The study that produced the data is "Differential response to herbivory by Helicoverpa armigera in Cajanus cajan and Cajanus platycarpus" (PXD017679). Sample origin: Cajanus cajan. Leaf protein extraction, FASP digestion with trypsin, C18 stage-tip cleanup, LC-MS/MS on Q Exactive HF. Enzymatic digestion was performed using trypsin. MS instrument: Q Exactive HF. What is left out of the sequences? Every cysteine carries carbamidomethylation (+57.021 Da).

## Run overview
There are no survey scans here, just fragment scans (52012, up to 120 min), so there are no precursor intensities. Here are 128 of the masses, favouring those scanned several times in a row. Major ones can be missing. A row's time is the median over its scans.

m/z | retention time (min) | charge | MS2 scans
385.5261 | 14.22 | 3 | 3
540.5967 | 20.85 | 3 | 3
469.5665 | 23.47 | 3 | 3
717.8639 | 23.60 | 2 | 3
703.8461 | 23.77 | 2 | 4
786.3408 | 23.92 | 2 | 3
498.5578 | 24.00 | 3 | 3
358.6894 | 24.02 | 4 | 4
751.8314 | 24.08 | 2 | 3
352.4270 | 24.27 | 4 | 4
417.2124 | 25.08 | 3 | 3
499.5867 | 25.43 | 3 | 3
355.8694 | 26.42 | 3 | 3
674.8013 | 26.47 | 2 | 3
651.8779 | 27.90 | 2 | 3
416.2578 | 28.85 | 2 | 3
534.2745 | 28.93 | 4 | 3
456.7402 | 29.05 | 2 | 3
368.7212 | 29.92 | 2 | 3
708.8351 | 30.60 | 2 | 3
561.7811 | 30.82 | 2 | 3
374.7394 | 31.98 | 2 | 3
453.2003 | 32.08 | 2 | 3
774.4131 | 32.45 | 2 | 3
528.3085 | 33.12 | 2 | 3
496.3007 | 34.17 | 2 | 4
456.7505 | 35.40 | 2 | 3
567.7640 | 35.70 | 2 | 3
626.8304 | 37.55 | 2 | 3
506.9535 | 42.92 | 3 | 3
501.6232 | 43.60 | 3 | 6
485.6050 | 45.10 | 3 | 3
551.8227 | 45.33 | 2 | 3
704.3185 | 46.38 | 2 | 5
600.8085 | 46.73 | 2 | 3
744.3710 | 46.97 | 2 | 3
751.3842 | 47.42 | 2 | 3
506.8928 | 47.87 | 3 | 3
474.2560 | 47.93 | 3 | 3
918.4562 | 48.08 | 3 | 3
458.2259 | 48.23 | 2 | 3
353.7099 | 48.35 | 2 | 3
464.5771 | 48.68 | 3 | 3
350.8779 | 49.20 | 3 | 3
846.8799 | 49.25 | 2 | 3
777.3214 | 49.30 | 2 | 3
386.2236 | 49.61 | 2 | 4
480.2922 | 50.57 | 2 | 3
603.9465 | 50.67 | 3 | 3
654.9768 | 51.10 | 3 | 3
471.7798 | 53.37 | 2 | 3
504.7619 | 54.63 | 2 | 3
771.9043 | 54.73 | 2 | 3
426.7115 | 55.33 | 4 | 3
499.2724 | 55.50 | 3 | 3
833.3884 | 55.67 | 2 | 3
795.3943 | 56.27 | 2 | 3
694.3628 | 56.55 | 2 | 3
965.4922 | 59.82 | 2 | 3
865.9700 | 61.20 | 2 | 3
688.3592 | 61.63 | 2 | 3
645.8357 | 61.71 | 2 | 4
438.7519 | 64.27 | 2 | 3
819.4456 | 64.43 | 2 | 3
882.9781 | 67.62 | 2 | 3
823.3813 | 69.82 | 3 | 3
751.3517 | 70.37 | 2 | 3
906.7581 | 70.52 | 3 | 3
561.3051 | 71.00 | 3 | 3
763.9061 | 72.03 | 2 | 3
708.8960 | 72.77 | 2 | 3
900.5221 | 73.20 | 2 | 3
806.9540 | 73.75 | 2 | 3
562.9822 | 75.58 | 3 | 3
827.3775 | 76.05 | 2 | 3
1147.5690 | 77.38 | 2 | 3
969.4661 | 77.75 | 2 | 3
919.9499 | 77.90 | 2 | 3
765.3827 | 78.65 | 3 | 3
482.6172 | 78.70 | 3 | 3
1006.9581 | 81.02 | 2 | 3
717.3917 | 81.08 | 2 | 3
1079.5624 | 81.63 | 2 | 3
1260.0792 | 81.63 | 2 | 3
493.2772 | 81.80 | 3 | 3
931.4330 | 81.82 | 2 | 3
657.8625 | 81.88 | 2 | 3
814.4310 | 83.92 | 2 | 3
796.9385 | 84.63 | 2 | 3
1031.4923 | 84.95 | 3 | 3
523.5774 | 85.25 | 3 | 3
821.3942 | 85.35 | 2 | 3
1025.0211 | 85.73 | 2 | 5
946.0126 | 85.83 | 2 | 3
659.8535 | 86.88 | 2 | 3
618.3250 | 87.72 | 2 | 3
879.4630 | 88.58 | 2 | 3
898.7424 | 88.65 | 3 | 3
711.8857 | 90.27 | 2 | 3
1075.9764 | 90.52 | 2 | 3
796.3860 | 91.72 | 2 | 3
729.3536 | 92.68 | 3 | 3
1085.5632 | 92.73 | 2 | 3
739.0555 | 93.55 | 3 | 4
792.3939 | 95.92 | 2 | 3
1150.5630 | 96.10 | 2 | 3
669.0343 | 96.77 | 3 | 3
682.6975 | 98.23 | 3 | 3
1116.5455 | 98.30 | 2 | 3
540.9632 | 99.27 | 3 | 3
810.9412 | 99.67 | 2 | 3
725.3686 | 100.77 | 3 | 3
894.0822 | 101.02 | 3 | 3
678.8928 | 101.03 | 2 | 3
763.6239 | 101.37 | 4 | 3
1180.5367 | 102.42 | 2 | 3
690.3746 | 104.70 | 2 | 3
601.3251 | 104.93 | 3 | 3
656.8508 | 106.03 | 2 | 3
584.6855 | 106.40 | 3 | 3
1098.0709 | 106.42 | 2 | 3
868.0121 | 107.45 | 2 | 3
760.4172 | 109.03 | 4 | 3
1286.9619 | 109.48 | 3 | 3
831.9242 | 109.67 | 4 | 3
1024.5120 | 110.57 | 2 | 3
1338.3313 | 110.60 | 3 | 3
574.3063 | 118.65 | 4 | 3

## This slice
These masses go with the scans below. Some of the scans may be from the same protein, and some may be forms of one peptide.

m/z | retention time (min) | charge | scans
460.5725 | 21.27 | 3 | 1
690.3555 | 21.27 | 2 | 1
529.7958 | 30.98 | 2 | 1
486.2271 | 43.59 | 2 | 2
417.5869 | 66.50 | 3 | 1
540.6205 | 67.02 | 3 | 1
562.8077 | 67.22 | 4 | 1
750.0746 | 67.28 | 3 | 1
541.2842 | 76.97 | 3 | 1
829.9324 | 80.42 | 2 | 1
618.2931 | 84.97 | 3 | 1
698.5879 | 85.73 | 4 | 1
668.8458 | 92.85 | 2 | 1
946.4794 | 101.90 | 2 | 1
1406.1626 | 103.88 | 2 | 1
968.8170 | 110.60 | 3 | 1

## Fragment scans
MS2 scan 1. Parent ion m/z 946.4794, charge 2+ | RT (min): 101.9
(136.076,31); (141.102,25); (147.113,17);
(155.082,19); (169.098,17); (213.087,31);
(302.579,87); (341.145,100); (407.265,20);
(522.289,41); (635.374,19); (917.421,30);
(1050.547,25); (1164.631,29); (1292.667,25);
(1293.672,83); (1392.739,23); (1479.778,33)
Proposed peptides:
  APDQSVELTNEALDFLK at M+2 (highly likely, 90%)
Fragment matches: internal PDQ 341.145, y(11)+ isotope 1293.672, y(4)+ 522.289, a(2)+ 141.102, y(11)+ 1292.667, y(9)+ 1050.547, y(3)+ 407.265, y(5)+ 635.374, y(1)+ 147.113, b(2)+ 169.098

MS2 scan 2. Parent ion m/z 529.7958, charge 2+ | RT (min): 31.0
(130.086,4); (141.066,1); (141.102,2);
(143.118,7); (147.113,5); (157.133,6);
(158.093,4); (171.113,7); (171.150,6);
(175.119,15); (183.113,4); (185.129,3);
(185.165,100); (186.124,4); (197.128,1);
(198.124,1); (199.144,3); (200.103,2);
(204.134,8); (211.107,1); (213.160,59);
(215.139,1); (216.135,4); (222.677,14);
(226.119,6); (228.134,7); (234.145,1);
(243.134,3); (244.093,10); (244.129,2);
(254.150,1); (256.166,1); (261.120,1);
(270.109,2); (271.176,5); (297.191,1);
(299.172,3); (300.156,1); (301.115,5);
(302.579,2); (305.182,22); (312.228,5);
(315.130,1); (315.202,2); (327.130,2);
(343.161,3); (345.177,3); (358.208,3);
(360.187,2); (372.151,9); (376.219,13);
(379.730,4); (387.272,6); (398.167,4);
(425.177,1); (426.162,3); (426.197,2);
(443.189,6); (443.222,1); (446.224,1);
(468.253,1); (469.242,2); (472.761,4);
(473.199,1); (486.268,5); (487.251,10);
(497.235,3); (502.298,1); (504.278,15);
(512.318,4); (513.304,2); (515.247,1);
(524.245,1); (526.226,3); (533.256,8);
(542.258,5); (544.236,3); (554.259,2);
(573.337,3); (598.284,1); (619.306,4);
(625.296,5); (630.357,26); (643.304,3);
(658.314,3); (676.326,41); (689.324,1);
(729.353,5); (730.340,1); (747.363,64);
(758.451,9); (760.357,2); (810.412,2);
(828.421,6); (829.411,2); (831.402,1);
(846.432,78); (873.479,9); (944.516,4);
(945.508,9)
Proposed peptides:
  IVVAGDQATGK (almost certain, 99%)
Fragment matches: a(2)+ 185.165, y(9)+ 846.432, y(8)+ 747.363, b(2)+ 213.160, y(7)+ 676.326, y(3)+ 305.182, y(5)+ 504.278, y(4)+ 376.219, y(5)-NH3+ 487.251, internal DQ 244.093, y(10)+ 945.508, internal AGDQ 372.151, y(2)+ 204.134, internal VA 171.113, internal VAG 228.134, internal VA-CO 143.118, y(9)-H2O+ 828.421, internal VV-CO 171.150, b(3)+ 312.228, internal GDQ 301.115, y(1)+ 147.113, y(5)-H2O+ 486.268, y(8)-H2O+ 729.353, y(6)+ 619.306, y(1)-NH3+ 130.086, y(2)-H2O+ 186.124, y(4)-H2O+ 358.208, internal VV 199.144, internal VAGD 343.161, y(7)-H2O+ 658.314, y(9)-NH3+ 829.411, y(5)-NH3++ 244.129, internal QA 200.103, internal DQA 315.130, y(8)-NH3+ 730.340
Looks chimeric with: IADKGADIVR [z=2] - y(1)+ 175.119, b(2)+ 185.129, b(3)+ 300.156, y(3)+ 387.272, y(4)+ 502.298, y(5)+ 573.337, y(6)+ 630.357, y(7)+ 758.451, y(8)+ 873.479, y(9)+ 944.516

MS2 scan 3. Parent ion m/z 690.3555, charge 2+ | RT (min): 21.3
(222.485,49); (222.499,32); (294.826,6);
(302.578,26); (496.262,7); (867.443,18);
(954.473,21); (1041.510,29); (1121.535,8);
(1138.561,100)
Proposed peptides:
  [Acetyl]-AKPSSGTVNPHSR (highly likely, 90%)
Fragment matches: y(11)+ 1138.561, y(10)+ 1041.510, y(9)+ 954.473, y(8)+ 867.443, y(11)-NH3+ 1121.535, y(4)+ 496.262

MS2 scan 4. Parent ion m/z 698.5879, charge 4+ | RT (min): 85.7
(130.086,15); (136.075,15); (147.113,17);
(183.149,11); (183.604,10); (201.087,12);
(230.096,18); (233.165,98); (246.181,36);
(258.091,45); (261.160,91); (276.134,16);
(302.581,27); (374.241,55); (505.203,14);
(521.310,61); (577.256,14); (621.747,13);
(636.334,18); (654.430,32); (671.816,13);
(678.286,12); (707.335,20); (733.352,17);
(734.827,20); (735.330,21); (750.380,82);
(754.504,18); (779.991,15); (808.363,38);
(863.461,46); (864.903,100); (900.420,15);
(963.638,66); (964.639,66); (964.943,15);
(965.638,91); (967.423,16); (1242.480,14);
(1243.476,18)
Proposed peptides:
  IFILCDHDRDGALSDAELNDFQVK (almost certain, 99%)
Fragment matches: b(15)++ 864.903, a(2)+ 233.165, b(2)+ 261.160, y(6)+ 750.380, y(4)+ 521.310, b(3)+ 374.241, y(7)+ 863.461, y(2)+ 246.181, b(12)++ 707.335, y(5)+ 636.334, y(6)-NH3+ 733.352, y(1)+ 147.113, internal FQ 276.134, y(1)-NH3+ 130.086, b(17)++ 964.943, b(16)++ 900.420, internal NDFQ 505.203, b(11)++ 671.816, internal AE 201.087

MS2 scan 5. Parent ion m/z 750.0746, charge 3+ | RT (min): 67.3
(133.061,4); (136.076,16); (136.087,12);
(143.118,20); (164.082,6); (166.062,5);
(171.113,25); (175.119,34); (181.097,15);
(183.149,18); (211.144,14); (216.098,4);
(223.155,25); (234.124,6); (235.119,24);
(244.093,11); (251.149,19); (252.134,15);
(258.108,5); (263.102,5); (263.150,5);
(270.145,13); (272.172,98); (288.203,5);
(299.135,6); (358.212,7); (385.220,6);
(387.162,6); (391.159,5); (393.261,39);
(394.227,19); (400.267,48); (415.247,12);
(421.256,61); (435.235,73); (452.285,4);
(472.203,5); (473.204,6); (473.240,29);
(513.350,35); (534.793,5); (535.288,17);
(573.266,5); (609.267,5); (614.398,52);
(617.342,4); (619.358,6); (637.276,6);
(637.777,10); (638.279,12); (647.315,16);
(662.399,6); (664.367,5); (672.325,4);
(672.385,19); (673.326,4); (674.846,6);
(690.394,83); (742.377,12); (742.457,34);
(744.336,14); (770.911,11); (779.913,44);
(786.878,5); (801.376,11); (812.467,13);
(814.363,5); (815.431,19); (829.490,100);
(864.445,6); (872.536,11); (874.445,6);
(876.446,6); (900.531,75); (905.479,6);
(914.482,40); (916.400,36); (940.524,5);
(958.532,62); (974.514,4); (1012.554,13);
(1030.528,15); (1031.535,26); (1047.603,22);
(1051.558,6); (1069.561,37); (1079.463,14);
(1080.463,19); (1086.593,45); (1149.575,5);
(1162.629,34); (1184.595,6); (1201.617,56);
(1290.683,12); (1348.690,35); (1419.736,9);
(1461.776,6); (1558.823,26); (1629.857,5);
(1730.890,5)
Proposed peptides:
  AVLHPTAPLFDQESQTLKPR (almost certain, 99%)
Fragment matches: y(7)+ 829.490, y(2)+ 272.172, b(7)+ 690.394, b(9)+ 900.531, y(8)+ 958.532, b(4)+ 421.256, y(10)+ 1201.617, y(5)+ 614.398, y(3)+ 400.267, y(9)+ 1086.593, y(13)++ 779.913, y(16)++ 914.482, a(4)+ 393.261, y(9)-NH3+ 1069.561, y(4)+ 513.350, y(11)+ 1348.690, b(11)+ 1162.629, y(6)+ 742.457, y(1)+ 175.119, internal PLFD 473.240, y(13)+ 1558.823, internal LH-CO 223.155, b(2)+ 171.113, internal HP 235.119, b(10)+ 1047.603, a(2)+ 143.118, b(8)++ 394.227, y(14)++ 815.431, b(7)-H2O+ 672.385, internal LH 251.149, internal PL-CO 183.149, y(9)-NH3++ 535.288, internal PTA-H2O 252.134, internal PL 211.144, internal PTA 270.145, y(7)-NH3+ 812.467, b(12)+ 1290.683, y(7)++ 415.247, a(9)+ 872.536, internal DQ 244.093, y(13)-H2O++ 770.911, b(13)+ 1419.736, internal PLF 358.212, y(16)-H2O++ 905.479, y(10)-NH3+ 1184.595, b(8)-H2O++ 385.220, y(11)++ 674.846, b(6)+ 619.358, y(12)+ 1461.776, a(7)+ 662.399, y(8)-H2O+ 940.524, internal FD 263.102, y(14)+ 1629.857, internal QE 258.108, internal FDQ 391.159, y(9)-H2O++ 534.793, internal SQ 216.098
Looks chimeric with: RDDSVVEDYHGVNIPDPYR [z=3] - b(3)+ 387.162, y(3)+ 435.235, b(5)+ 573.266, y(5)+ 647.315, b(7)+ 801.376, y(7)+ 874.445, b(8)+ 916.400, y(9)+ 1030.528, b(9)+ 1079.463

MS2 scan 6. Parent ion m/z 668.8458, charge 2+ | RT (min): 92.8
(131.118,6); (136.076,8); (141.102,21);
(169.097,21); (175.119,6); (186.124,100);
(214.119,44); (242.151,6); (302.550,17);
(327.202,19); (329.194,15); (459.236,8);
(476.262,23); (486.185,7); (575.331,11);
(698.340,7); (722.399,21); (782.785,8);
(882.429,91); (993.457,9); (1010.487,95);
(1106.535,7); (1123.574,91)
Proposed peptides:
  NVLQCFVFGPR (almost certain, 99%)
Fragment matches: a(2)+ 186.124, y(8)+ 1010.487, y(7)+ 882.429, y(9)+ 1123.574, b(2)+ 214.119, y(4)+ 476.262, y(6)+ 722.399, b(3)+ 327.202, y(3)+ 329.194, y(5)+ 575.331, y(8)-NH3+ 993.457, y(4)-NH3+ 459.236, internal LQ 242.151, y(1)+ 175.119

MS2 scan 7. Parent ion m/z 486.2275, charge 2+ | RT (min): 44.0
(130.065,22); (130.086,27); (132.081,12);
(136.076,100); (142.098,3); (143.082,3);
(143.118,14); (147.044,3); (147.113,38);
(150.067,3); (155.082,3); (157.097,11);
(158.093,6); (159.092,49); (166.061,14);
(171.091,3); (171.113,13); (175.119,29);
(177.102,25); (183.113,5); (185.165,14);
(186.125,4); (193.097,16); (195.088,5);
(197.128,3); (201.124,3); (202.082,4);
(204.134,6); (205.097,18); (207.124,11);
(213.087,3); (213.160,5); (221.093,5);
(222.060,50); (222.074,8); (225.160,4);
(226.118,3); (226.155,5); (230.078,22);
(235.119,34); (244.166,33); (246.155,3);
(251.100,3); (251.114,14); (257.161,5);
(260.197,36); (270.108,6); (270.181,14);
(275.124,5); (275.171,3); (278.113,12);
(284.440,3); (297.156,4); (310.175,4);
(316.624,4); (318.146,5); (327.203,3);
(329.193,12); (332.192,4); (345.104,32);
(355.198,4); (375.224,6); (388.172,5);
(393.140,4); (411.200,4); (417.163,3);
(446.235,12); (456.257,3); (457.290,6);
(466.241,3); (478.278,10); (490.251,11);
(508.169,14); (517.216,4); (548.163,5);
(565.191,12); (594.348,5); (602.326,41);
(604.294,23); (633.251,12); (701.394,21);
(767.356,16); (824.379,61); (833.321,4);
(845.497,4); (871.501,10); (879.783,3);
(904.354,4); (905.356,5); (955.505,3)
Proposed peptides:
  FGYNDDIK (almost certain, 99%)
Fragment matches: imm(Y) 136.076, y(7)+ 824.379, y(1)+ 147.113, y(2)+ 260.197, internal NDD 345.104, y(1)-NH3+ 130.086, a(2)+ 177.102, y(5)+ 604.294, b(2)+ 205.097, y(6)+ 767.356, internal YNDD 508.169, y(4)+ 490.251, y(3)+ 375.224, internal YND 393.140

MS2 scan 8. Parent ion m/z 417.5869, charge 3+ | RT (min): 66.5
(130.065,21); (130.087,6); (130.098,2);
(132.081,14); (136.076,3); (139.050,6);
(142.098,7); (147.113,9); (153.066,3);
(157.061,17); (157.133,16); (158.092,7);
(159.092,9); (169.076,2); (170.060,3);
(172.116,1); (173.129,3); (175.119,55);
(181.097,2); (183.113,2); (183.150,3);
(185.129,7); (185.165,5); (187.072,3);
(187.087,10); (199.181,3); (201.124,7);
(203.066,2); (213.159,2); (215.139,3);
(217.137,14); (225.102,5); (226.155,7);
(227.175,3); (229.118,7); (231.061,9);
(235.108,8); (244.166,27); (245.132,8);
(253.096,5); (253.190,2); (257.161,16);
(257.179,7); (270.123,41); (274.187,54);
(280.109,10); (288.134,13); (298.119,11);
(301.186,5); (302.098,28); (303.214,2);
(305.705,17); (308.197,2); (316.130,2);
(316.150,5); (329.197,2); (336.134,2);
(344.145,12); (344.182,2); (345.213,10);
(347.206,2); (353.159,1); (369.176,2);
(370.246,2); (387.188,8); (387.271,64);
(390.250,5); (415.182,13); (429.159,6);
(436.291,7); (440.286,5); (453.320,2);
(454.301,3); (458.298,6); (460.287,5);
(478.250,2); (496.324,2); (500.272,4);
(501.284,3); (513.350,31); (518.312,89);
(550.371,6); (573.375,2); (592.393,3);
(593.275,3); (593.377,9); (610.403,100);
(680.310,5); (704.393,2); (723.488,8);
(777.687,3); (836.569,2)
Proposed peptides:
  LADDLIPPIKR (almost certain, 99%)
Fragment matches: y(5)+ 610.403, y(1)+ 175.119, y(4)+ 513.350, internal ADD 302.098, y(5)++ 305.705, a(2)+ 157.133, b(4)+ 415.182, internal DDL 344.145, y(5)-NH3+ 593.377, y(6)+ 723.488, a(4)+ 387.188, y(4)++ 257.179, b(2)+ 185.129, y(1)-NH3+ 158.092, internal PPIK 436.291, internal IPP 308.197, y(2)+ 303.214, y(4)-NH3+ 496.324, y(7)+ 836.569

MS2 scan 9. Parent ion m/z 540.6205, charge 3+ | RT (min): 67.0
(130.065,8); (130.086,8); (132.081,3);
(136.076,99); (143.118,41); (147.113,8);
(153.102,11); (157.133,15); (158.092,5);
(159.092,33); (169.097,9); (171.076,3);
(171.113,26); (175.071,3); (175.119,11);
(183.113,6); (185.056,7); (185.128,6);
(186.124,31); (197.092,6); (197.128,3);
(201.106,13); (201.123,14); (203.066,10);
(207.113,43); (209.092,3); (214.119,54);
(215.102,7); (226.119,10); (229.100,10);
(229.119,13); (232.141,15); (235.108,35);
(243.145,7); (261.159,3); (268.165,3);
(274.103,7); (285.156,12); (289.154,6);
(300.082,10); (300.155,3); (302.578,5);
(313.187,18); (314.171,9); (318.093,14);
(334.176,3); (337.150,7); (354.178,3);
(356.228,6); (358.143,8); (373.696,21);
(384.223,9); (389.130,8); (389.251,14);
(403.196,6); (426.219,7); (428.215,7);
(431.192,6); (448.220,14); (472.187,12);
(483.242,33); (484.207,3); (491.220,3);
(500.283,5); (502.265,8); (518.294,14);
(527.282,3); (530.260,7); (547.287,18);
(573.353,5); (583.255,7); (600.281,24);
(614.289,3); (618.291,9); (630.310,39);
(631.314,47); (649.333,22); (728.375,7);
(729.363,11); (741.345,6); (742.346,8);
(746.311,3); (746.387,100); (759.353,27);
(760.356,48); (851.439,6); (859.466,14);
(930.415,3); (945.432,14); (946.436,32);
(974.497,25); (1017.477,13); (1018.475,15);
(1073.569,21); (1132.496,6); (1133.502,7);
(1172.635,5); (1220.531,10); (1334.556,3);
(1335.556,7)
Proposed peptides:
  YAVNVVDIPMENKK (almost certain, 99%)
Fragment matches: y(6)+ 746.387, imm(Y) 136.076, a(2)+ 207.113, b(2)+ 235.108, y(8)+ 974.497, internal PMENK 600.281, y(5)+ 649.333, y(6)++ 373.696, y(9)+ 1073.569, internal VNV 313.187, b(5)+ 547.287, y(4)+ 518.294, y(7)+ 859.466, b(4)+ 448.220, y(3)+ 389.251, internal AVN 285.156, internal PMEN 472.187, y(6)-NH3+ 729.363, internal AVNV 384.223, internal VVD 314.171, internal PME 358.143, y(1)-NH3+ 130.086, y(1)+ 147.113, y(6)-H2O+ 728.375, b(5)-NH3+ 530.260, internal NVVD 428.215, b(4)-NH3+ 431.192, y(10)+ 1172.635, y(4)-H2O+ 500.283, b(3)+ 334.176

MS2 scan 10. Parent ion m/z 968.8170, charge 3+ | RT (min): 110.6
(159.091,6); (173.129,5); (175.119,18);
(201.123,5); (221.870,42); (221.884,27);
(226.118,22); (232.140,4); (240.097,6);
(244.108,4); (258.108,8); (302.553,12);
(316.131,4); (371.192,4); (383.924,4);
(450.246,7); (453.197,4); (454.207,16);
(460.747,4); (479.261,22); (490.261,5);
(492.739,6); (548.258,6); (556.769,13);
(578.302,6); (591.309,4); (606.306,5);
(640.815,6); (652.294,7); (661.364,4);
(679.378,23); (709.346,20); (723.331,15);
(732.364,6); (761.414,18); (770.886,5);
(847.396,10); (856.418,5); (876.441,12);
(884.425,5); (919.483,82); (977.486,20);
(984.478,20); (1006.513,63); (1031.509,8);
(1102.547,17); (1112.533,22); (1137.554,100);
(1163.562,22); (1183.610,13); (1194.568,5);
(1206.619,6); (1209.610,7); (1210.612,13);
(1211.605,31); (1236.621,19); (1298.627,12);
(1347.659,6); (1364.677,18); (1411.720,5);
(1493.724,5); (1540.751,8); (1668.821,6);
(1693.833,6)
Proposed peptides:
  LDLRDENQQVSLEQVMSPIMQQFR (almost certain, 99%)
Fragment matches: y(9)+ 1137.554, y(7)+ 919.483, y(8)+ 1006.513, b(10)+ 1211.605, b(9)+ 1112.533, y(5)+ 709.346, b(8)+ 984.478, y(10)+ 1236.621, y(1)+ 175.119, y(11)+ 1364.677, a(10)+ 1183.610, b(9)++ 556.769, b(11)+ 1298.627, internal EQ 258.108, b(13)+ 1540.751, y(3)+ 450.246, y(4)+ 578.302, y(14)+ 1693.833, internal EQ-H2O 240.097, y(11)-NH3+ 1347.659, b(14)+ 1668.821, b(8)++ 492.739, b(9)-NH3++ 548.258, b(11)-H2O++ 640.815, y(12)+ 1493.724, b(12)+ 1411.720, a(2)+ 201.123, b(7)+ 856.418, b(10)++ 606.306, b(13)++ 770.886, b(10)-NH3+ 1194.568, internal LEQ 371.192, internal MSP 316.131

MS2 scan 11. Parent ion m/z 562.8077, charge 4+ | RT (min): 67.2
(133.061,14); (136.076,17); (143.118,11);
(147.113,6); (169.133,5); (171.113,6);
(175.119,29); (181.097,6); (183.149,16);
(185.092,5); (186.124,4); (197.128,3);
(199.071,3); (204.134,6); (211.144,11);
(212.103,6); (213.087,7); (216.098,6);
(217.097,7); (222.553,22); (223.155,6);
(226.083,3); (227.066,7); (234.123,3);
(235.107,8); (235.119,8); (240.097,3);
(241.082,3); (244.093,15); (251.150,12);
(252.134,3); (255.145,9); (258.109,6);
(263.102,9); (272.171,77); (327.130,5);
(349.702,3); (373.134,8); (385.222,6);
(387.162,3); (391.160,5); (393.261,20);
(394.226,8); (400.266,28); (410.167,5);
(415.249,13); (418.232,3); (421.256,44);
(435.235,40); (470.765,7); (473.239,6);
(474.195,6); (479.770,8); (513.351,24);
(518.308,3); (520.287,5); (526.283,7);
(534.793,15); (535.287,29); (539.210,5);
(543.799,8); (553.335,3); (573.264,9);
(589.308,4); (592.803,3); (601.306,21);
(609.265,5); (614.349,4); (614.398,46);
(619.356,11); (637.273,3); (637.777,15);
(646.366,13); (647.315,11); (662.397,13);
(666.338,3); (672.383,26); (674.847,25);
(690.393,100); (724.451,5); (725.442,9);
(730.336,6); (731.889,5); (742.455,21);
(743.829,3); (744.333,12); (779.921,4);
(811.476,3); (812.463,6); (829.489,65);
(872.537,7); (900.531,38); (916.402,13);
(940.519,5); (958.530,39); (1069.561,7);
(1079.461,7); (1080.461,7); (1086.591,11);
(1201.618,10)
Same neutral mass as scan 5, in a different charge state and at about the same time. Recurring here: that scan's y(6)+, y(7)+, y(7)++, y(8)+, y(9)+, y(10)+, y(11)++ and y(13)++.
Proposed peptides:
  AVLHPTAPLFDQESQTLKPR (almost certain, 99%)
Fragment matches: b(7)+ 690.393, y(2)+ 272.171, y(7)+ 829.489, y(5)+ 614.398, b(4)+ 421.256, y(8)+ 958.530, b(9)+ 900.531, y(1)+ 175.119, y(9)-NH3++ 535.287, y(3)+ 400.266, b(7)-H2O+ 672.383, y(11)++ 674.847, y(4)+ 513.351, y(10)++ 601.306, y(6)+ 742.455, a(4)+ 393.261, internal PL-CO 183.149, internal DQ 244.093, y(9)-H2O++ 534.793, y(7)++ 415.249, a(7)+ 662.397, internal LH 251.150, a(2)+ 143.118, b(6)+ 619.356, y(9)+ 1086.591, internal PL 211.144, y(10)+ 1201.618, y(2)-NH3+ 255.145, internal FD 263.102, y(8)++ 479.770, internal HP 235.119, b(8)++ 394.226, internal FD-CO 235.107, y(9)++ 543.799, internal DQE 373.134, y(9)-NH3+ 1069.561, a(9)+ 872.537, y(8)-H2O++ 470.765, b(8)-H2O++ 385.222, internal LH-CO 223.155, y(7)-NH3+ 812.463, internal PLFD 473.239, internal PLFDQE 730.336, internal SQ 216.098, internal QE 258.109, b(2)+ 171.113, internal FDQ 391.160, y(6)-H2O+ 724.451, y(8)-H2O+ 940.519, y(13)++ 779.921, y(7)-H2O+ 811.476, y(11)-NH3++ 666.338, y(10)-NH3++ 592.803, b(5)+ 518.308, internal QE-H2O 240.097

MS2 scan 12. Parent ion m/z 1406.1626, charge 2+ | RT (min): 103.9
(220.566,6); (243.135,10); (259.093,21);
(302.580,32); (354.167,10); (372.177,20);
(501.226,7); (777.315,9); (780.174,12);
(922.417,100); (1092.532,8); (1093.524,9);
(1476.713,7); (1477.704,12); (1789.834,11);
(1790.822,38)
Proposed peptides:
  ELEELFSTAPESPWTGIPYEDAAEK at M+2 (highly likely, 90%)
Fragment matches: y(8)+ 922.417, y(16)+ isotope 1790.822, internal EE 259.093, b(3)+ 372.177, y(13)+ isotope 1477.704, y(16)+ 1789.834, b(2)+ 243.135, b(3)-H2O+ 354.167, y(10)+ 1092.532, y(13)+ 1476.713, b(4)+ 501.226

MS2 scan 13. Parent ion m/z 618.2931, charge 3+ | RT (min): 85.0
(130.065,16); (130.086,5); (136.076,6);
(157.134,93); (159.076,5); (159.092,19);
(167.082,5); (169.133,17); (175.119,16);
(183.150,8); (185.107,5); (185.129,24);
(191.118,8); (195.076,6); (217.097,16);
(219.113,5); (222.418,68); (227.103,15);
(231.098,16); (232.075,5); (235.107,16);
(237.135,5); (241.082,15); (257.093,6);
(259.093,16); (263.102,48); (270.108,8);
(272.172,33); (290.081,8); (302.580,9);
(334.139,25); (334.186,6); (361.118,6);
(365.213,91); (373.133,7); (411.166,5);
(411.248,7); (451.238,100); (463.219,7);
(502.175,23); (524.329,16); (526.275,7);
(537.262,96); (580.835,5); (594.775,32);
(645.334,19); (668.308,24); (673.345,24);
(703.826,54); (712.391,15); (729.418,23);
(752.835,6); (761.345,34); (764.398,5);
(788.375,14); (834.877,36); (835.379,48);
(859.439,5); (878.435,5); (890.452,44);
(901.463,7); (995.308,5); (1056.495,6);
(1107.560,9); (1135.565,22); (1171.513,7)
Proposed peptides:
  AIFDAFDGDGDGMLRPR (almost certain, 99%)
Fragment matches: y(8)++ 451.238, y(10)++ 537.262, a(2)+ 157.134, y(6)++ 365.213, y(13)++ 703.826, y(15)++ isotope 835.379, internal FD 263.102, y(15)++ 834.877, y(14)++ 761.345, y(2)+ 272.172, y(11)++ 594.775, internal FDA 334.139, b(2)+ 185.129, y(12)++ 668.308, y(6)+ 729.418, y(1)+ 175.119, internal FD-CO 235.107, y(4)-NH3+ 524.329, y(6)-NH3+ 712.391, internal AF-CO 191.118, y(3)-NH3+ 411.248, y(11)-NH3+ 1171.513, y(8)+ 901.463, y(14)-NH3++ 752.835, internal GDGM 361.118, y(10)-NH3+ 1056.495, internal AF 219.113

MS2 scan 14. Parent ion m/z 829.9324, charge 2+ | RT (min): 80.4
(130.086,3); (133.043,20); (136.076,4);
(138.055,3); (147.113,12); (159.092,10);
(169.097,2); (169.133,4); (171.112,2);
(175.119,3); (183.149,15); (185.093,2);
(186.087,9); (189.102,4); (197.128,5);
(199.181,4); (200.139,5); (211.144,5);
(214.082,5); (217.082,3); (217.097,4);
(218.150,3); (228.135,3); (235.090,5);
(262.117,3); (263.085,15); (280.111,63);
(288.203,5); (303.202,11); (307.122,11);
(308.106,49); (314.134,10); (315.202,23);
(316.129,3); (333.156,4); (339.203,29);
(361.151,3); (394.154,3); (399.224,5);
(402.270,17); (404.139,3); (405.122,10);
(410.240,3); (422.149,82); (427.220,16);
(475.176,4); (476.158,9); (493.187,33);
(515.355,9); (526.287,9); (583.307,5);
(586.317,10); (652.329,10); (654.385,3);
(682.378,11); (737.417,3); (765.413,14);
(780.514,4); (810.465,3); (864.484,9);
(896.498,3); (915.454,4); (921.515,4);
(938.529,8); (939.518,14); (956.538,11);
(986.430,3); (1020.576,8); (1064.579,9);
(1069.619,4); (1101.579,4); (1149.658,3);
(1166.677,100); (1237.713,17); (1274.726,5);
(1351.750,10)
Proposed peptides:
  CFNAPLQPSEIVGVK (almost certain, 99%)
Fragment matches: y(11)+ 1166.677, b(3)+ 422.149, a(2)+ 280.111, b(2)+ 308.106, b(4)+ 493.187, internal PLQ 339.203, a(1)+ 133.043, y(12)+ 1237.713, y(4)+ 402.270, internal PSEI 427.220, internal PL-CO 183.149, y(9)-NH3+ 939.518, y(1)+ 147.113, y(3)+ 303.202, y(9)+ 956.538, internal PLQPSE 652.329, y(13)+ 1351.750, internal PSE 314.134, b(3)-NH3+ 405.122, internal PSEIV 526.287, y(5)+ 515.355, b(4)-NH3+ 476.158, internal NA 186.087, y(9)-H2O+ 938.529, internal PL 211.144, internal PSEIVG 583.307, internal EIVG 399.224, internal FNA 333.156, y(10)+ 1069.619, b(4)-H2O+ 475.176, y(8)-H2O+ 810.465, b(3)-H2O+ 404.139, a(3)+ 394.154, internal SE 217.082, y(1)-NH3+ 130.086, internal FN 262.117, y(11)-NH3+ 1149.658, internal APLQ 410.240, internal PS 185.093, internal AP 169.097

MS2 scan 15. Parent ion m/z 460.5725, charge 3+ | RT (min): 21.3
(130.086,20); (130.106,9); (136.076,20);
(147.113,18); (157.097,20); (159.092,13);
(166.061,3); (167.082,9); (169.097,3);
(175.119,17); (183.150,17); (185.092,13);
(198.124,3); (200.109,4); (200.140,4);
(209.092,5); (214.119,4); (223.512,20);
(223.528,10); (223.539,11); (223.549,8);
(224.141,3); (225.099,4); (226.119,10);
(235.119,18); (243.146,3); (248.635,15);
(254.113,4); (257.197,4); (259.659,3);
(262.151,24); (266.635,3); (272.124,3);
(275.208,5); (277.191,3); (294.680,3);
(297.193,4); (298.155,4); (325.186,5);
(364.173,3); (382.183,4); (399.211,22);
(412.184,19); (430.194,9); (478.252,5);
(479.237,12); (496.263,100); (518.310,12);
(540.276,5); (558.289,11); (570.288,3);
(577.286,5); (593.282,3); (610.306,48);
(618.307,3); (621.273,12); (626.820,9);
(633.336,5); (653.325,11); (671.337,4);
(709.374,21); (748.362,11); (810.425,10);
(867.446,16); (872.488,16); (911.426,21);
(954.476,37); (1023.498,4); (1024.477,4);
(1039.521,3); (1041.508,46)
Same neutral mass as scan 3, at another charge and at about the same time. The peaks in common include that scan's y(4)+, y(8)+, y(9)+ and y(10)+.
Proposed peptides:
  [Acetyl]-AKPSSGTVNPHSR (almost certain, 99%)
Fragment matches: y(4)+ 496.263, y(5)+ 610.306, y(10)+ 1041.508, y(9)+ 954.476, y(2)+ 262.151, y(3)+ 399.211, y(6)+ 709.374, internal PS-CO 157.097, internal PH 235.119, y(1)+ 175.119, y(8)+ 867.446, y(4)++ 248.635, internal PS 185.092, y(4)-NH3+ 479.237, b(7)-H2O+ 653.325, y(7)+ 810.425, internal PS-H2O 167.082, internal PSSGT 430.194, y(4)-H2O+ 478.252, y(10)-H2O+ 1023.498, b(7)+ 671.337, internal VN 214.119, internal HS 225.099, y(3)++ 200.109, internal PSS-H2O 254.113, y(10)-NH3+ 1024.477, y(3)-NH3+ 382.183, b(6)+ 570.288, y(5)-NH3+ 593.282, internal PSS 272.124, b(2)-H2O+ 224.141

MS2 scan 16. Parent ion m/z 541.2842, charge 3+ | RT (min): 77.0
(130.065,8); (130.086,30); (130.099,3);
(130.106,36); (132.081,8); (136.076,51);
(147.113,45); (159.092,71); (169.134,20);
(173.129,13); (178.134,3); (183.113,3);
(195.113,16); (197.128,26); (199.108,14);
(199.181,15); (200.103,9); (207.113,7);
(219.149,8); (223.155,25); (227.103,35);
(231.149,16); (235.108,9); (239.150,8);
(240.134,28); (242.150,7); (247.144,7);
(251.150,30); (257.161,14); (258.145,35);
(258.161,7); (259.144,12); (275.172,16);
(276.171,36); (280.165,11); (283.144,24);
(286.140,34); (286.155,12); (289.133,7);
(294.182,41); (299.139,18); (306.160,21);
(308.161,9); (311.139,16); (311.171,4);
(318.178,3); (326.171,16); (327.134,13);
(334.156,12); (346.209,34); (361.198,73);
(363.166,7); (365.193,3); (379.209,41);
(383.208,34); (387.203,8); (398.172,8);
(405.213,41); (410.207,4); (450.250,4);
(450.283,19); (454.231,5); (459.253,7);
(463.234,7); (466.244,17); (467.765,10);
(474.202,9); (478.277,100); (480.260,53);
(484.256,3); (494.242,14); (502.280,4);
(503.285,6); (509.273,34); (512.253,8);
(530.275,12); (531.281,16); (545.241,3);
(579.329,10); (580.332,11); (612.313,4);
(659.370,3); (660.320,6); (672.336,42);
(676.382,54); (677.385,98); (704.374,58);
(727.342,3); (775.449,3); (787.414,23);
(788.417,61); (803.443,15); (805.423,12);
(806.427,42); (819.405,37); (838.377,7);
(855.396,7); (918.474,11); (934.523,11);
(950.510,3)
Proposed peptides:
  HIQVPEVFYYAQK (almost certain, 99%)
Fragment matches: b(4)+ 478.277, b(3)-H2O+ 361.198, b(6)+ 704.374, a(6)+ 676.382, imm(Y) 136.076, y(1)+ 147.113, y(5)+ 672.336, b(3)+ 379.209, y(6)+ 819.405, y(2)-NH3+ 258.145, y(3)+ 346.209, y(4)+ 509.273, y(1)-NH3+ 130.086, b(2)+ 251.150, a(2)+ 223.155, a(4)+ 450.283, internal VPE 326.171, y(2)+ 275.172, b(7)+ 803.443, y(2)-H2O+ 257.161, y(7)+ 918.474, internal FYY 474.202, internal VPE-H2O 308.161, internal YYA 398.172, internal YAQ 363.166, internal QVPE 454.231, y(6)++ 410.207, internal FYYA 545.241, b(8)+ 950.510, a(7)+ 775.449

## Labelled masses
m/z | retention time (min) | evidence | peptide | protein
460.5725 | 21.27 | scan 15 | [Acetyl]-AKPSSGTVNPHSR | Mitochondrial Rho GTPase (A0A151U4Y6)
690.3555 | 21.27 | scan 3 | [Acetyl]-AKPSSGTVNPHSR | Mitochondrial Rho GTPase (A0A151U4Y6)
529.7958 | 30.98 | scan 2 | IVVAGDQATGK | Mitochondrial Rho GTPase (A0A151U4Y6)
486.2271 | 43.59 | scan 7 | FGYNDDIK | Mitochondrial Rho GTPase (A0A151U4Y6)
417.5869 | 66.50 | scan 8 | LADDLIPPIKR | Mitochondrial Rho GTPase (A0A151U4Y6)
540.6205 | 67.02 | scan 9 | YAVNVVDIPMENKK | Mitochondrial Rho GTPase (A0A151U4Y6)
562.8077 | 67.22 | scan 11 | AVLHPTAPLFDQESQTLKPR | Mitochondrial Rho GTPase (A0A151U4Y6)
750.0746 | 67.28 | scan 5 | AVLHPTAPLFDQESQTLKPR | Mitochondrial Rho GTPase (A0A151U4Y6)
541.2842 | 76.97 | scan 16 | HIQVPEVFYYAQK | Mitochondrial Rho GTPase (A0A151U4Y6)
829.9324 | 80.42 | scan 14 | CFNAPLQPSEIVGVK | Mitochondrial Rho GTPase (A0A151U4Y6)
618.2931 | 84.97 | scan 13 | AIFDAFDGDGDGMLRPR | Mitochondrial Rho GTPase (A0A151U4Y6)
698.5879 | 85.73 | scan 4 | IFILCDHDRDGALSDAELNDFQVK | Mitochondrial Rho GTPase (A0A151U4Y6)
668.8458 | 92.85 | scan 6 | NVLQCFVFGPR | Mitochondrial Rho GTPase (A0A151U4Y6)
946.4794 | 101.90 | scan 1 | APDQSVELTNEALDFLK at M+2 | Mitochondrial Rho GTPase (A0A151U4Y6)
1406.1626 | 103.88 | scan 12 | ELEELFSTAPESPWTGIPYEDAAEK at M+2 | Mitochondrial Rho GTPase (A0A151U4Y6)
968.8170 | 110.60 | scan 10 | LDLRDENQQVSLEQVMSPIMQQFR | Mitochondrial Rho GTPase (A0A151U4Y6)

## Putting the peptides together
- Scans 1, 2, 3, 4, 5, 6, 7, 8, 9, 10, 11, 12, 13, 14, 15 and 16: 14 peptides of Mitochondrial Rho GTPase (KK1_007015, A0A151U4Y6). These scans cover residues 2-14, 19-29, 129-152, 165-197, 205-243, 287-364, 425-435 and 463-476 of its 646 residues.